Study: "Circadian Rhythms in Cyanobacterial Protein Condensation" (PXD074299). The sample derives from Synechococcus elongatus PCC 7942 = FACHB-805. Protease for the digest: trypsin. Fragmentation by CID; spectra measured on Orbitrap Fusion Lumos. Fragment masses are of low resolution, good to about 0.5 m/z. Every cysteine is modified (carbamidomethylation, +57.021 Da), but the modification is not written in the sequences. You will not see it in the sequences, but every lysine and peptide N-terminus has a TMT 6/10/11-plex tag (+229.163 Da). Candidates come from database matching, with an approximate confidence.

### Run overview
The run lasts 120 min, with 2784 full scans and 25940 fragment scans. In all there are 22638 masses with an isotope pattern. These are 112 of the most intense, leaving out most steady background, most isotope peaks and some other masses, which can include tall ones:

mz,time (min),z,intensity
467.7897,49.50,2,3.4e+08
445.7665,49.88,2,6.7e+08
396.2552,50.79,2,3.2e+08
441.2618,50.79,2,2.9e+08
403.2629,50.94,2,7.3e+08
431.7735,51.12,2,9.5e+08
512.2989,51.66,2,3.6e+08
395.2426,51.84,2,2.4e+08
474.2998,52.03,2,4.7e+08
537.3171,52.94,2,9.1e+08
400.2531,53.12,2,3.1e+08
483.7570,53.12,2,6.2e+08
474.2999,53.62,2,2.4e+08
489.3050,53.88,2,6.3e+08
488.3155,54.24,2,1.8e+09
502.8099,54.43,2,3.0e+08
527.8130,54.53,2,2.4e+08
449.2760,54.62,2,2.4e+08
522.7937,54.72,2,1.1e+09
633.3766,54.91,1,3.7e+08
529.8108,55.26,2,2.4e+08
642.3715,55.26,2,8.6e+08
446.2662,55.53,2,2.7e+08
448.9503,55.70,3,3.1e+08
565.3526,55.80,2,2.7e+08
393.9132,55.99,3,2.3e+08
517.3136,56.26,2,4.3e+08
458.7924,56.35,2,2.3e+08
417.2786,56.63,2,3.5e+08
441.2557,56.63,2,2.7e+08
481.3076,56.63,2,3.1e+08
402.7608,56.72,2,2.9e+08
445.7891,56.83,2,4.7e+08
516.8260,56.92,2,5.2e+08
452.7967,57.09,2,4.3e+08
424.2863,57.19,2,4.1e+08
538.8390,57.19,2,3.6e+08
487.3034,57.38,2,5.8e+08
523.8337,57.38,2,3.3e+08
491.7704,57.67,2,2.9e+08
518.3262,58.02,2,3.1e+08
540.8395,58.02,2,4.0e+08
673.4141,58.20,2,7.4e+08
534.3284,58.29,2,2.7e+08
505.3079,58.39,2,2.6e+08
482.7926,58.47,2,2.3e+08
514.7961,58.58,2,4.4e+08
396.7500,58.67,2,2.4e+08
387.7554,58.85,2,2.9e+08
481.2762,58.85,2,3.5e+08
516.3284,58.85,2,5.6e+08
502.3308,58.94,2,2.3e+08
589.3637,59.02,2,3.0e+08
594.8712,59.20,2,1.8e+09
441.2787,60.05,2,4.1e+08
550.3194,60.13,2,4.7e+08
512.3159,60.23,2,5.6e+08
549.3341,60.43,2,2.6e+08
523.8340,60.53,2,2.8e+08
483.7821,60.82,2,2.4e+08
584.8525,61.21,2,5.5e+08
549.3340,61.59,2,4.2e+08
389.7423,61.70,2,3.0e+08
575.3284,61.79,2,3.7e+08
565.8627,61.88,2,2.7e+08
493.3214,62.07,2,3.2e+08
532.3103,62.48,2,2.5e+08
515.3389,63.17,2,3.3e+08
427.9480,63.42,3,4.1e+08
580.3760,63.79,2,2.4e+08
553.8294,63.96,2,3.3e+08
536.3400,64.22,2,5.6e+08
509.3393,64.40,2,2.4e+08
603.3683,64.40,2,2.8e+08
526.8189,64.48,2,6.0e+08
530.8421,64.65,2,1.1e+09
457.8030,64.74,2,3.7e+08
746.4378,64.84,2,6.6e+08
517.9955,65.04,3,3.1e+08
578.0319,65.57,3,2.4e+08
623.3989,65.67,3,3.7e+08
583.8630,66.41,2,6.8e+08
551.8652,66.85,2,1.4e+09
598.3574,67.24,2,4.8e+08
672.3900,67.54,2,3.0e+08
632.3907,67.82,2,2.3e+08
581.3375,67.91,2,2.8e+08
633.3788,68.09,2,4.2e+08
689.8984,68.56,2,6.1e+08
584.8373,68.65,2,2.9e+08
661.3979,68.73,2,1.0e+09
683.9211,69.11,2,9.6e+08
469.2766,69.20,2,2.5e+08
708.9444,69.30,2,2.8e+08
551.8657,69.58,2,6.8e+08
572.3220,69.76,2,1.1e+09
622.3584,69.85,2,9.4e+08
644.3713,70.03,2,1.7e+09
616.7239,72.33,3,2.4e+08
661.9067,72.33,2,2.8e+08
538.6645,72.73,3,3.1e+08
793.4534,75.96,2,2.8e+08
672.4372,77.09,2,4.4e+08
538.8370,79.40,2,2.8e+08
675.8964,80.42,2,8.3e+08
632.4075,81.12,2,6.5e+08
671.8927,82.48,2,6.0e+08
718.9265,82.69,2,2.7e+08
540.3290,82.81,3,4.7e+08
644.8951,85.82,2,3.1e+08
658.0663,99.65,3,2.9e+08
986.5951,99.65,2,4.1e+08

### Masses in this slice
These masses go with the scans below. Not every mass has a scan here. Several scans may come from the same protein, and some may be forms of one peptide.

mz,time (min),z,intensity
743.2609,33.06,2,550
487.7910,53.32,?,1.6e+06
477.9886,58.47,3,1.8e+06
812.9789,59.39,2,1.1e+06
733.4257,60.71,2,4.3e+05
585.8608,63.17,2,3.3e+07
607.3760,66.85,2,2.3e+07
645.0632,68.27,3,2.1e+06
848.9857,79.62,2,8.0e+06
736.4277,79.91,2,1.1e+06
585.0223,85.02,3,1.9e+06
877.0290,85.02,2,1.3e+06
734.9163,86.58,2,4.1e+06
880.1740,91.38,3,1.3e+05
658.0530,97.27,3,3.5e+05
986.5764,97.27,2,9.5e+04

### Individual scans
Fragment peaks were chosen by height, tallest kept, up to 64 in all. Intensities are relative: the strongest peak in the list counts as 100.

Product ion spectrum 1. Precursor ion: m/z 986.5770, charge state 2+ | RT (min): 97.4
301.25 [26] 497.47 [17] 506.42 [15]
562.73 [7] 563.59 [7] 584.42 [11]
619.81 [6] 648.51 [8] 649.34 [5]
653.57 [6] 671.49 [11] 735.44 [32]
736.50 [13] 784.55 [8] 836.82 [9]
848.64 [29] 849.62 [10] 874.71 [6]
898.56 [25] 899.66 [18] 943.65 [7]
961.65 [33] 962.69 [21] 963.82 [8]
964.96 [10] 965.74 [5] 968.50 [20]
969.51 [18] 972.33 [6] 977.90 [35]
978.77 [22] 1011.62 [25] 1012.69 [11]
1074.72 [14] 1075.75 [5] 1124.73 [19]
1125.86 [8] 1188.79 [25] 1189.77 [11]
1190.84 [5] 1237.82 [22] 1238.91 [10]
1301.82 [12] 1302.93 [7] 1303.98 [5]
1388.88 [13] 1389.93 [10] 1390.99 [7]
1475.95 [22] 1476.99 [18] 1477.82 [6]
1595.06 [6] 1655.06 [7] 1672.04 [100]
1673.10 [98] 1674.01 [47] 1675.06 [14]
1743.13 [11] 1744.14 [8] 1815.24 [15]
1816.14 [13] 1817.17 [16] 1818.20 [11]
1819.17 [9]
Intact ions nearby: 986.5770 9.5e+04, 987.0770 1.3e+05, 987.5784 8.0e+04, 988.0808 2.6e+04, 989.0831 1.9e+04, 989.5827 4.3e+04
Peaks accounted for: 1672.04 y(15); 1673.10 y(15) 13C; 977.90 prec-H2O^2+; 961.65 y(8); 735.44 y(6); 848.64 y(7); 301.25 b(1); 898.56 b(7); 1011.62 b(8); 1188.79 y(10); 1475.95 y(13); 1237.82 b(10); 962.69 y(8) 13C; 1124.73 b(9); 1476.99 y(13) 13C; 899.66 b(7) 13C; 497.47 b(3); 1074.72 y(9); 736.50 y(6) 13C; 1388.88 y(12); 1301.82 y(11); 1189.77 y(10) 13C; 671.49 b(5); 584.42 b(4); 1012.69 b(8) 13C; 849.62 y(7) 13C; 1389.93 y(12) 13C; 1238.91 b(10) 13C; 836.82 y(15)^2+; 648.51 y(5); 784.55 b(6); 1125.86 b(9) 13C; 943.65 y(8)-H2O; 1655.06 y(15)-NH3; 1302.93 y(11) 13C; 1595.06 b(14)-NH3; 653.57 b(5)-H2O; 1075.75 y(9) 13C
Sequence: APVSSLNILLSSTVWR
Probability correct: 0.99
From: Probable phosphoketolase (Synpcc7942_2080, Q31LF9)

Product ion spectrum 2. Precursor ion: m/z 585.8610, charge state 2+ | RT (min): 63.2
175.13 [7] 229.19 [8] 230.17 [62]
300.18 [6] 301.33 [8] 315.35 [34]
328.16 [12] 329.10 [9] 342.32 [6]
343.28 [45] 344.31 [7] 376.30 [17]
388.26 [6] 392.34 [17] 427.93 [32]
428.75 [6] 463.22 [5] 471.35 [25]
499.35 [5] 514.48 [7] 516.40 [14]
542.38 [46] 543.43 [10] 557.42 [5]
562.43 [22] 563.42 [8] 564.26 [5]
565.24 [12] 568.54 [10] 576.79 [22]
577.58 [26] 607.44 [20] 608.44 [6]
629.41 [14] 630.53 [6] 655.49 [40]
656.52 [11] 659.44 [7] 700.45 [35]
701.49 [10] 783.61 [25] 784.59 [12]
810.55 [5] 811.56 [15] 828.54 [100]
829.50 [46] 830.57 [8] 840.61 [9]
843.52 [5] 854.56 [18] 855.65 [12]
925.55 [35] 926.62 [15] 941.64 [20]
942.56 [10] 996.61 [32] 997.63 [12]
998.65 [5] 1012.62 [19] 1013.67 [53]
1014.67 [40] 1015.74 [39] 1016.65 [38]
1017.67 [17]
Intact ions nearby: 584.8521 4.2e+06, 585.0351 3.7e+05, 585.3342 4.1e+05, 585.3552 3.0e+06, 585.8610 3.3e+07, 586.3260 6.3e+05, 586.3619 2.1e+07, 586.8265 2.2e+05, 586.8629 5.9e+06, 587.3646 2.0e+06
Peaks accounted for: 828.54 y(8); 829.50 y(8) 13C; 542.38 b(3); 343.28 b(1); 655.49 b(4); 700.45 y(7); 925.55 b(7); 315.35 a(1) or y(6)^2+; 996.61 b(8); 783.61 b(5); 471.35 b(2); 576.79 prec-H2O^2+; 854.56 b(6); 926.62 b(7) 13C; 516.40 y(5); 629.41 y(6); 784.59 b(5) 13C; 855.65 b(6) 13C; 997.63 b(8) 13C; 656.52 b(4) 13C; 543.43 b(3) 13C; 701.49 y(7) 13C; 229.19 y(2)-NH3; 175.13 y(1); 514.48 a(3); 300.18 y(3)-NH3; 630.53 y(6) 13C; 388.26 y(4); 499.35 y(5)-NH3; 810.55 y(8)-H2O
Sequence: IQAIQAAAR
Probability correct: 0.99
From: Probable phosphoketolase (Synpcc7942_2080, Q31LF9)

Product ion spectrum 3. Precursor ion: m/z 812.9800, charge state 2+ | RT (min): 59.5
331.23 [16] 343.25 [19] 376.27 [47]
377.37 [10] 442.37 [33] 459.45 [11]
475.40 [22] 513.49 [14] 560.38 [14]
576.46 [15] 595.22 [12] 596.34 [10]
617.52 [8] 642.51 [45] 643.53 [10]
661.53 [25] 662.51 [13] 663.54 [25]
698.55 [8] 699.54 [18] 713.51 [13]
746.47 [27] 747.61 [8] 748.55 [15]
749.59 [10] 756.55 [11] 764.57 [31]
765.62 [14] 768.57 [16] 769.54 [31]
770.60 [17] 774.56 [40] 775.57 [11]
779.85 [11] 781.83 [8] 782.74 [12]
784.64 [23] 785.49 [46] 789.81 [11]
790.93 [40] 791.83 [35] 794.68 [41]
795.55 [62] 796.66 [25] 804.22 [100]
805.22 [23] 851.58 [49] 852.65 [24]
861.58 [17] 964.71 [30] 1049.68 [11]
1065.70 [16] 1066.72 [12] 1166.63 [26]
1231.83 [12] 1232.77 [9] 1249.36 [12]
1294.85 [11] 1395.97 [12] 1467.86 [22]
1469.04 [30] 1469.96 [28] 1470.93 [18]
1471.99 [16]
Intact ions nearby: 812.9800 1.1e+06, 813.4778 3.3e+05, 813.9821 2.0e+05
Peaks accounted for: 804.22 prec-H2O^2+; 851.58 y(6); 376.27 y(1); 774.56 b(5); 442.37 b(2)-NH3; 764.57 y(5); 964.71 y(7); 1166.63 y(9); 661.53 b(4); 663.54 y(4); 852.65 y(6) 13C; 475.40 y(2); 861.58 b(6); 1065.70 y(8); 331.23 b(1); 576.46 y(3); 560.38 b(3); 765.62 y(5) 13C; 662.51 b(4) 13C; 1231.83 b(10)-H2O; 1066.72 y(8) 13C; 1049.68 b(8); 756.55 b(5)-H2O; 459.45 b(2); 1294.85 y(10); 775.57 b(5) 13C; 377.37 y(1) 13C
Sequence: TQTTLSTSTVK
Probability correct: 0.99
From: Threonine synthase (Synpcc7942_1782, Q31MA7)

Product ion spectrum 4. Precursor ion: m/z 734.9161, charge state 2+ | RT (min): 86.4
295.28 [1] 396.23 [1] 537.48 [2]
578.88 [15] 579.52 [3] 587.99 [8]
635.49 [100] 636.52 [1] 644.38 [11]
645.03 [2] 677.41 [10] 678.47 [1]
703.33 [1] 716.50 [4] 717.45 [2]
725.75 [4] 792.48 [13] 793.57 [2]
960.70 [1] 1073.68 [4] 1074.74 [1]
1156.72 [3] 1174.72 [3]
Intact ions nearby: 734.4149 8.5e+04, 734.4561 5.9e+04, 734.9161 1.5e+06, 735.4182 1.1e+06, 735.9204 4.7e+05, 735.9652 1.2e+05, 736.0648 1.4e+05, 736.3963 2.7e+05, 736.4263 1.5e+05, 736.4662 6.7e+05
Peaks accounted for: 792.48 b(5); 677.41 y(6); 1073.68 b(8); 1156.72 b(9)-H2O; 1174.72 b(9); 793.57 b(5) 13C; 396.23 y(3); 678.47 y(6) 13C; 1074.74 b(8) 13C; 295.28 y(2)
Sequence: LSQAYPALTIY
Probability correct: 0.90
From: Uracil phosphoribosyltransferase (upp, Q31MH4)

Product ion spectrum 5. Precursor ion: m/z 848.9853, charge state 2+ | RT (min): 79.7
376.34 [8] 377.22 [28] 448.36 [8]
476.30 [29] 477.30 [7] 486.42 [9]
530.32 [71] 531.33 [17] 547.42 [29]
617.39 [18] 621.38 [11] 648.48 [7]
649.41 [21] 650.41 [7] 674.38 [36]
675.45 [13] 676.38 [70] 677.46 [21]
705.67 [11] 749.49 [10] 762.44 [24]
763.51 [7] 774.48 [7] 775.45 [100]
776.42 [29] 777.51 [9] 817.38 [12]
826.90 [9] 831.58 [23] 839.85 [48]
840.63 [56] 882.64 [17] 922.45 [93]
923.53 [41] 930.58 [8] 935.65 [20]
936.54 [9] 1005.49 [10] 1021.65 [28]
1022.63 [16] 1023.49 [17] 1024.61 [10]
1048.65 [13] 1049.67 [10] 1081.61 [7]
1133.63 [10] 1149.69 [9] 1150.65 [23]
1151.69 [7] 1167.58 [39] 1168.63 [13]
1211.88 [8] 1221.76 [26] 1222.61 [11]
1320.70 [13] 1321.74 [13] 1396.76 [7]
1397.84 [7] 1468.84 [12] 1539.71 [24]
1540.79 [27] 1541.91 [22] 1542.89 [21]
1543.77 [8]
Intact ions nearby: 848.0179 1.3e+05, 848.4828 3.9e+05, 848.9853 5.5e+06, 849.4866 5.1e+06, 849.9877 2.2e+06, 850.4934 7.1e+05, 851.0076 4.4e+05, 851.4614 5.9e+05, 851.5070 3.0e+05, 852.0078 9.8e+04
Peaks accounted for: 839.85 prec-H2O^2+; 674.38 y(5)-H2O; 547.42 y(4)-NH3; 762.44 b(5); 831.58 b(6)-H2O or y(7)-NH3; 649.41 b(4); 935.65 y(8); 1048.65 y(9); 675.45 y(5)-H2O 13C; 621.38 a(4); 1049.67 y(9) 13C; 749.49 y(6); 1005.49 b(8); 1133.63 b(9); 936.54 y(8) 13C; 486.42 b(3); 1211.88 y(10); 930.58 b(7)-H2O; 1397.84 y(12) 13C; 1396.76 y(12); 650.41 b(4) 13C; 763.51 b(5) 13C
Sequence: AANYLSVGQIYLR
Probability correct: 0.99
From: Probable phosphoketolase (Synpcc7942_2080, Q31LF9)

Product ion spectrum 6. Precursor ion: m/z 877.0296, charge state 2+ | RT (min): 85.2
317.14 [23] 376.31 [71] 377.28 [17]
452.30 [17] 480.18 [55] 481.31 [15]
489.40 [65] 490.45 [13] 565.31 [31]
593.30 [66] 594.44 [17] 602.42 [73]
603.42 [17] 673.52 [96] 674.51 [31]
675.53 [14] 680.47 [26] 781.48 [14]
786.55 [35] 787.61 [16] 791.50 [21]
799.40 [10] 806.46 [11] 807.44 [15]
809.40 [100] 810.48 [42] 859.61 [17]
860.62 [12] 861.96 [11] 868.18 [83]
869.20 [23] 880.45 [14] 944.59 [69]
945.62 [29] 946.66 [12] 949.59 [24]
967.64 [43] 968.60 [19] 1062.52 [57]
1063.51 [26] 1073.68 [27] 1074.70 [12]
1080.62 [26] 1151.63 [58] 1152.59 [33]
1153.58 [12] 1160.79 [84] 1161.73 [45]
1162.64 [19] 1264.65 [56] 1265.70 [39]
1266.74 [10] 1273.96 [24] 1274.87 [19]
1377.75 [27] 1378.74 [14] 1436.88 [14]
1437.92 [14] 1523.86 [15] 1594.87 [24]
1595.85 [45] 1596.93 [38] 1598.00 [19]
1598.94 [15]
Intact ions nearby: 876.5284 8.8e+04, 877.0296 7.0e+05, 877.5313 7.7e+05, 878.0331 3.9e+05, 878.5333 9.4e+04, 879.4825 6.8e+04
Peaks accounted for: 809.40 b(5); 673.52 y(4); 1160.79 y(9); 868.18 prec-H2O^2+; 602.42 y(3); 376.31 y(1); 944.59 y(7); 593.30 b(3); 489.40 y(2); 1151.63 b(9); 1062.52 b(8)-H2O; 1264.65 b(10); 480.18 b(2); 1161.73 y(9) 13C; 810.48 b(5) 13C; 1265.70 b(10) 13C; 786.55 y(5); 1152.59 b(9) 13C; 674.51 y(4) 13C; 565.31 a(3); 945.62 y(7) 13C; 1377.75 b(11); 1073.68 y(8); 680.47 b(4); 1080.62 b(8); 1063.51 b(8)-H2O 13C; 317.14 b(1); 791.50 b(5)-H2O; 377.28 y(1) 13C; 452.30 a(2); 603.42 y(3) 13C; 594.44 b(3) 13C; 787.61 y(5) 13C; 481.31 b(2) 13C; 1378.74 b(11) 13C; 1436.88 y(11); 880.45 b(6); 781.48 a(5); 1437.92 y(11) 13C; 490.45 y(2) 13C; 1074.70 y(8) 13C
Sequence: SYISEASIALLK
Probability correct: 0.99
From: Transcriptional regulator, GntR family (Synpcc7942_0090, Q31S47)

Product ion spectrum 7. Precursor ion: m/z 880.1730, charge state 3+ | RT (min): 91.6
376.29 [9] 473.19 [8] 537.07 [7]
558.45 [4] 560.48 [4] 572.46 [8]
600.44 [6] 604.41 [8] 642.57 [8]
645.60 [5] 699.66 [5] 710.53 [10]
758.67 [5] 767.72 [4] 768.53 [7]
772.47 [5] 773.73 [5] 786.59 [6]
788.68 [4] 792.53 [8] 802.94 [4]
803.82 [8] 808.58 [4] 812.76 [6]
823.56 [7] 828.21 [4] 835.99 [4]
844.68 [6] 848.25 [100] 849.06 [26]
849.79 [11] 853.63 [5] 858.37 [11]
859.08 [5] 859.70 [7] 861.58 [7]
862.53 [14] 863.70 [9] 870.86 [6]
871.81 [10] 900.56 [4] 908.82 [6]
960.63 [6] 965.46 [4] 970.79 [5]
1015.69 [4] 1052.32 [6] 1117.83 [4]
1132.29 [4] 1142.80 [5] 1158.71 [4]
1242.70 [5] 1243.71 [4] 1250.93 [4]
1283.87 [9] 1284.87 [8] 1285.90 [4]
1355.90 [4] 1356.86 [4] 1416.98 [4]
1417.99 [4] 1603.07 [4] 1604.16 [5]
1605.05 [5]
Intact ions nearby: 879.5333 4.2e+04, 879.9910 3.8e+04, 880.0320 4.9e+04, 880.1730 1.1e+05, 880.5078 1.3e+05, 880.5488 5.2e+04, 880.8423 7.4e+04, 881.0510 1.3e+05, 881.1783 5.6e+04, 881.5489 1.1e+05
Peaks accounted for: 710.53 y(4); 1283.87 y(9); 376.29 y(1); 642.57 y(9)^2+; 572.46 b(9)^2+; 604.41 b(3); 1284.87 y(9) 13C; 823.56 y(5); 960.63 y(6); 812.76 y(13)^2+; 908.82 b(15)^2+; 772.47 b(5); 1242.70 b(10); 1015.69 b(7); 900.56 b(6); 1355.90 b(11); 1356.86 b(11) 13C; 1243.71 b(10) 13C
Sequence: FLNPAQDGAVLPILHLNGYK
Probability correct: 0.99
From: Probable phosphoketolase (Synpcc7942_2080, Q31LF9)

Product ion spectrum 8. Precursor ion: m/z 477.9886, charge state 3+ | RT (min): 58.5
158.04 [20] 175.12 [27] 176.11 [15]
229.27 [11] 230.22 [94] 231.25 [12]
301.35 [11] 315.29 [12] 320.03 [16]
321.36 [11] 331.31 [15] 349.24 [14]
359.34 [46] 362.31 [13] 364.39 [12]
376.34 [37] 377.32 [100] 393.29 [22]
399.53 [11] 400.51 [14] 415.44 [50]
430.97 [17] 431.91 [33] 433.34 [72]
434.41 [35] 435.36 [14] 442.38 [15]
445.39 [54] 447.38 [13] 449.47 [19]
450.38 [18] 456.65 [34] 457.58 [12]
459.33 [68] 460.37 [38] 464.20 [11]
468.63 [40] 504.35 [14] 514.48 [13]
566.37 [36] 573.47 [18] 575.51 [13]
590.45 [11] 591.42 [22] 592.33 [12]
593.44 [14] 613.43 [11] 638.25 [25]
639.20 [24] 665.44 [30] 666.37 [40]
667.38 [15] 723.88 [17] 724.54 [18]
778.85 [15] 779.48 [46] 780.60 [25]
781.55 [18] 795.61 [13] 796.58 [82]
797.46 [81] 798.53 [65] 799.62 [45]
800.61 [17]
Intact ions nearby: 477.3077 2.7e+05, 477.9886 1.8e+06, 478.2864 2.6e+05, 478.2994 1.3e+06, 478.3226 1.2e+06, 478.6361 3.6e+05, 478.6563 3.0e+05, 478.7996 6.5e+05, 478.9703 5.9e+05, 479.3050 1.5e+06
Peaks accounted for: no ion series assigned
Sequence: unknown

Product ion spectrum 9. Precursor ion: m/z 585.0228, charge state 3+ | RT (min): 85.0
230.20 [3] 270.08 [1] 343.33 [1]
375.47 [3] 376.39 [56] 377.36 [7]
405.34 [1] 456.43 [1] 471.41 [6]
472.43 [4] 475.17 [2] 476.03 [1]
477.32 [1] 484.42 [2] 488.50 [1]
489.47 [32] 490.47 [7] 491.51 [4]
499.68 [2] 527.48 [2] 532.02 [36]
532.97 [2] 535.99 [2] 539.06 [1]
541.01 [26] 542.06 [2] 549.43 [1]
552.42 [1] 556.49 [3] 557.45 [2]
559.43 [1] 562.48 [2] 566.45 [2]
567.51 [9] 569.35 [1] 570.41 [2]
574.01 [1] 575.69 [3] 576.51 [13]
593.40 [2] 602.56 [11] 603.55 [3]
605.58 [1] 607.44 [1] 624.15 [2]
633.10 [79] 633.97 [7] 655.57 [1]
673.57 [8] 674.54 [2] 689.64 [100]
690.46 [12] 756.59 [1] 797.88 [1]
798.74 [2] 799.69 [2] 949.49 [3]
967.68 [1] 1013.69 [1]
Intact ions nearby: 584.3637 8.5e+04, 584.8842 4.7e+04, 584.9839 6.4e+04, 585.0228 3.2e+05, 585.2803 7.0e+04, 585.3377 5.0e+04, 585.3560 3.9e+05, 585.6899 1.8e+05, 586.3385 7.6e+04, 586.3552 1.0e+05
Same neutral mass as scan 6, at another charge and at about the same time. Shared peaks include that scan's b(3), y(1), y(2), y(3) and y(4).
Peaks accounted for: 689.64 b(11)^2+; 633.10 b(10)^2+; 376.39 y(1); 532.02 b(8)-H2O^2+; 489.47 y(2); 541.01 b(8)^2+; 576.51 b(9)^2+; 602.56 y(3); 567.51 b(9)-H2O^2+; 673.57 y(4); 377.36 y(1) 13C; 490.47 y(2) 13C; 471.41 y(2)-H2O; 603.55 y(3) 13C; 949.49 b(7)-H2O; 674.54 y(4) 13C; 624.15 b(10)-H2O^2+; 593.40 b(3)
Sequence: SYISEASIALLK
Probability correct: 0.99
From: Transcriptional regulator, GntR family (Synpcc7942_0090, Q31S47)

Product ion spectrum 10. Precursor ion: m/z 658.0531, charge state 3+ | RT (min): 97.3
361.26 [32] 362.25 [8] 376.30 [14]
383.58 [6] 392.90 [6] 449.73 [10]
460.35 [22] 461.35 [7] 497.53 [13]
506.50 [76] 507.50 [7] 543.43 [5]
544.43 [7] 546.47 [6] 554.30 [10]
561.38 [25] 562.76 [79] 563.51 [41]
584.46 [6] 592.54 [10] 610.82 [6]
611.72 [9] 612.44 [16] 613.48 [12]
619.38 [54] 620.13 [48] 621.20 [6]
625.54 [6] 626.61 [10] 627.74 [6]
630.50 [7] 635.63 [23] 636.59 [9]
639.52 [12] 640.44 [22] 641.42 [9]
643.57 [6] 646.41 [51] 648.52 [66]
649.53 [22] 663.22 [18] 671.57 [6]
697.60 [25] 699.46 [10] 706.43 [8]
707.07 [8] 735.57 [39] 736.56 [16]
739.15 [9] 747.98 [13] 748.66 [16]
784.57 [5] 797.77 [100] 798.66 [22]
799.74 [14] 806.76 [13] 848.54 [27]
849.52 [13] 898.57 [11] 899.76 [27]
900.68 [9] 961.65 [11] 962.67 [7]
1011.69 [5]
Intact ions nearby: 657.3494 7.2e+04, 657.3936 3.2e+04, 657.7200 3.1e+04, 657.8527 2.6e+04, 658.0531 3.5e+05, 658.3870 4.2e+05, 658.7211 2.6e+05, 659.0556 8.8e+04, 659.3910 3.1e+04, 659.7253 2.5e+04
Same neutral mass as scan 1, at another charge and at about the same time. Shared peaks include scan 1's b(5), b(6), b(7), b(8), y(5), y(6), y(7) and y(8).
Peaks accounted for: 797.77 b(14)-H2O^2+; 562.76 b(9)^2+; 506.50 b(8)^2+; 648.52 y(5); 619.38 b(10)^2+; 735.57 y(6); 361.26 y(2); 899.76 b(15)^2+; 848.54 y(7); 697.60 b(12)-H2O^2+; 561.38 y(4); 649.53 y(5) 13C; 460.35 y(3); 663.22 b(11)^2+; 736.56 y(6) 13C; 747.98 b(13)-H2O^2+; 806.76 b(14)^2+; 497.53 b(8)-H2O^2+ or b(3); 849.52 y(7) 13C; 898.57 b(7); 961.65 y(8); 362.25 y(2) 13C; 706.43 b(12)^2+; 962.67 y(8) 13C; 630.50 y(5)-H2O; 461.35 y(3) 13C; 544.43 y(4)-NH3; 671.57 b(5); 584.46 b(4); 784.57 b(6); 1011.69 b(8); 543.43 y(4)-H2O
Sequence: APVSSLNILLSSTVWR
Probability correct: 0.99
From: Probable phosphoketolase (Synpcc7942_2080, Q31LF9)

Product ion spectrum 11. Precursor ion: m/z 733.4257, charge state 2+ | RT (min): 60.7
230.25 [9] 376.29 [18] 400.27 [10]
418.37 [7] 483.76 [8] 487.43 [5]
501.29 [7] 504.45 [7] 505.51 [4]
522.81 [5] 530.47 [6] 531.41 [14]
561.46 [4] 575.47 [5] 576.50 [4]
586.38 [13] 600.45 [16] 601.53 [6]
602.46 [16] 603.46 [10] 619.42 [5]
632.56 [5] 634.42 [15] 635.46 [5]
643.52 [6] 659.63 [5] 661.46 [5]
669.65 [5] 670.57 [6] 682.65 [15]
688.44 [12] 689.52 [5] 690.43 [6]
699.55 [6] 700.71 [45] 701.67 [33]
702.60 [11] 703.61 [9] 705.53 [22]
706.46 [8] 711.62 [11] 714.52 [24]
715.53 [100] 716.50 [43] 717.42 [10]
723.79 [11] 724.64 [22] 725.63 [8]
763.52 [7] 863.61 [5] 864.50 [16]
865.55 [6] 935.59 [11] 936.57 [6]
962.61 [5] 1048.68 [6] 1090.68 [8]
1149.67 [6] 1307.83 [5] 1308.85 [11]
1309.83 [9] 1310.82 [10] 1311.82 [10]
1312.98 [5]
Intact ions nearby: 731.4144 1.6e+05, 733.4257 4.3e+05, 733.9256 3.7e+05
Peaks accounted for: 724.64 prec-H2O^2+; 376.29 y(1); 602.46 b(4); 864.50 y(5); 531.41 b(3); 586.38 y(3)-NH3; 935.59 y(6); 400.27 b(2)-H2O; 603.46 y(3); 1090.68 b(8); 763.52 y(4); 418.37 b(2); 504.45 y(2); 1048.68 y(7); 865.55 y(5) 13C; 936.57 y(6) 13C; 1149.67 y(8); 863.61 b(6); 487.43 y(2)-NH3; 962.61 b(7); 575.47 y(8)^2+
Sequence: STLATCVQK
Probability correct: 0.99
From: Probable phosphoketolase (Synpcc7942_2080, Q31LF9)

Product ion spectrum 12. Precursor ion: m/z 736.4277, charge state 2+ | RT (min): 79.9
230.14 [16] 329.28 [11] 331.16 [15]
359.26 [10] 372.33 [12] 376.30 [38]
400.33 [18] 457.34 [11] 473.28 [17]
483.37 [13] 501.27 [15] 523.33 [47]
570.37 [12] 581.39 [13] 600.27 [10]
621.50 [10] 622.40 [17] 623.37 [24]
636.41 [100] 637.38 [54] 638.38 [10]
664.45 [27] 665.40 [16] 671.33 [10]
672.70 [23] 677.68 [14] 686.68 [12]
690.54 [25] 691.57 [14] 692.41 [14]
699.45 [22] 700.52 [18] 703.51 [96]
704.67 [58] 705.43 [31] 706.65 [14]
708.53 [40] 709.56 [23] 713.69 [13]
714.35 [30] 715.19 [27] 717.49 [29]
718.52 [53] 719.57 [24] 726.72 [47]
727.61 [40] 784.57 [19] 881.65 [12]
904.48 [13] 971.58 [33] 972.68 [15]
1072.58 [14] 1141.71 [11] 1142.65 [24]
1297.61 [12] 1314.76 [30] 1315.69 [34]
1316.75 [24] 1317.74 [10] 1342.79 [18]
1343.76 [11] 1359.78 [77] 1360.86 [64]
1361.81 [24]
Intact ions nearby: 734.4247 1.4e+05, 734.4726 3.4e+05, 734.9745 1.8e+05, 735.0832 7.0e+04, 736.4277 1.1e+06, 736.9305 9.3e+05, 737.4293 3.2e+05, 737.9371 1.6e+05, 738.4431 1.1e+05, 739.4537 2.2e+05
Peaks accounted for: no ion series assigned
Sequence: no confident match

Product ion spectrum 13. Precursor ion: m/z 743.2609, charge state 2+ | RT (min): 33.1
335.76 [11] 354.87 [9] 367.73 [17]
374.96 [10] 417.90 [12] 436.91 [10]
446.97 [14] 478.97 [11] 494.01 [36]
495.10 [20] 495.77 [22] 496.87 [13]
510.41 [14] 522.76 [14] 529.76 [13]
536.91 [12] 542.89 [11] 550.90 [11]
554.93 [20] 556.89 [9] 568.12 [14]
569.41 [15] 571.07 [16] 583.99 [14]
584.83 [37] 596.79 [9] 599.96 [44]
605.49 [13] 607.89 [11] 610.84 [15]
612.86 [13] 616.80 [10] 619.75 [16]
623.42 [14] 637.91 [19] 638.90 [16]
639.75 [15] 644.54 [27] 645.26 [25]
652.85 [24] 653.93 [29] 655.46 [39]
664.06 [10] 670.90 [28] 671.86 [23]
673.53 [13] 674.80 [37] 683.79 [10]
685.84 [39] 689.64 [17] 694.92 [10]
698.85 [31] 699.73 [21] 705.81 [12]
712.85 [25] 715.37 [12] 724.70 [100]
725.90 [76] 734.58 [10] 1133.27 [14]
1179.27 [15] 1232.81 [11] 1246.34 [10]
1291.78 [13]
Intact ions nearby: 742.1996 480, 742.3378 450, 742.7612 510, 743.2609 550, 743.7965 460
Peaks accounted for: no ion series assigned
Sequence: none found

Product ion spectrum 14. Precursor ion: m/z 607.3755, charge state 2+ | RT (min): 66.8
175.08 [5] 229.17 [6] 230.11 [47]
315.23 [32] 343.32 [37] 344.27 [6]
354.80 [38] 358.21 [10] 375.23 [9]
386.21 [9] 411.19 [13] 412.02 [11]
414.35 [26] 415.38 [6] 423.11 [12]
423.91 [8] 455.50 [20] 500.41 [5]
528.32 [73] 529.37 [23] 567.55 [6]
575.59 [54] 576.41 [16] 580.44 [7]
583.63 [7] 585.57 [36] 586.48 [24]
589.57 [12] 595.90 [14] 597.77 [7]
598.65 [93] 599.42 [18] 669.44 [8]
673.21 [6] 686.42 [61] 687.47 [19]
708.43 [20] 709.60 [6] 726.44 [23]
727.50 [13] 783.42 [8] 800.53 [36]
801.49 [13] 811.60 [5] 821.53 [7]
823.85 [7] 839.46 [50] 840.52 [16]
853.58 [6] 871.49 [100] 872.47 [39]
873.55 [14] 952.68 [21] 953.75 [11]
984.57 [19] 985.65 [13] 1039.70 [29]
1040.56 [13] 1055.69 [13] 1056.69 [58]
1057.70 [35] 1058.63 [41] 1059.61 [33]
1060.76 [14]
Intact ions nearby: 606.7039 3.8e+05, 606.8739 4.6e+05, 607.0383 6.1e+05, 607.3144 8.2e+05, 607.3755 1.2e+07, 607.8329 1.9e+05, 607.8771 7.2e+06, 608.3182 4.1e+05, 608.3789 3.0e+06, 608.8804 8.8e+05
Peaks accounted for: 871.49 y(8); 598.65 prec-H2O^2+; 528.32 b(3); 686.42 y(6); 839.46 b(6); 872.47 y(8) 13C; 343.32 b(1); 800.53 y(7); 315.23 a(1); 1039.70 b(8); 414.35 b(2); 529.37 b(3) 13C; 726.44 b(5); 952.68 b(7); 708.43 b(5)-H2O; 687.47 y(6) 13C; 840.52 b(6) 13C; 727.50 b(5) 13C; 1040.56 b(8) 13C; 801.49 y(7) 13C; 953.75 b(7) 13C; 358.21 y(3)-NH3; 375.23 y(3); 386.21 a(2); 669.44 y(6)-NH3; 783.42 y(7)-NH3; 821.53 b(6)-H2O; 415.38 b(2) 13C; 853.58 y(8)-H2O; 709.60 b(5)-H2O 13C; 500.41 a(3); 811.60 a(6); 175.08 y(1)
Sequence: IANPTLLSR
Probability correct: 0.99
From: Probable phosphoketolase (Synpcc7942_2080, Q31LF9)

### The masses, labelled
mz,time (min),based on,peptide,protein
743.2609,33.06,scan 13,unassigned,-
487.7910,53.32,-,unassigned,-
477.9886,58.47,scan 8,unassigned,-
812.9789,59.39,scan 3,TQTTLSTSTVK,Threonine synthase (Q31MA7)
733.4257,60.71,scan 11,STLATCVQK,Synpcc7942_2080
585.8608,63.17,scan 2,IQAIQAAAR,Synpcc7942_2080
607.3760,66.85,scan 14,IANPTLLSR,Synpcc7942_2080
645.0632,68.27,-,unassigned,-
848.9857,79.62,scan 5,AANYLSVGQIYLR,Synpcc7942_2080
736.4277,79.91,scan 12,unassigned,-
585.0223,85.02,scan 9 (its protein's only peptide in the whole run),SYISEASIALLK,"Transcriptional regulator, GntR family (Q31S47) (rests on one peptide)"
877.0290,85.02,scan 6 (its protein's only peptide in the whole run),SYISEASIALLK,"Transcriptional regulator, GntR family (Q31S47) (rests on one peptide)"
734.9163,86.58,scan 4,LSQAYPALTIY,upp
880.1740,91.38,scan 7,FLNPAQDGAVLPILHLNGYK,Synpcc7942_2080
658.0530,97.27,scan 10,APVSSLNILLSSTVWR,Synpcc7942_2080
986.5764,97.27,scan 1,APVSSLNILLSSTVWR,Synpcc7942_2080

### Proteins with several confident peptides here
- Scans 1, 2, 5, 7, 10, 11 and 14: 6 peptides of Probable phosphoketolase (Synpcc7942_2080, Q31LF9). These scans cover residues 27-39, 195-223, 257-274 and 521-536 of its 796 residues.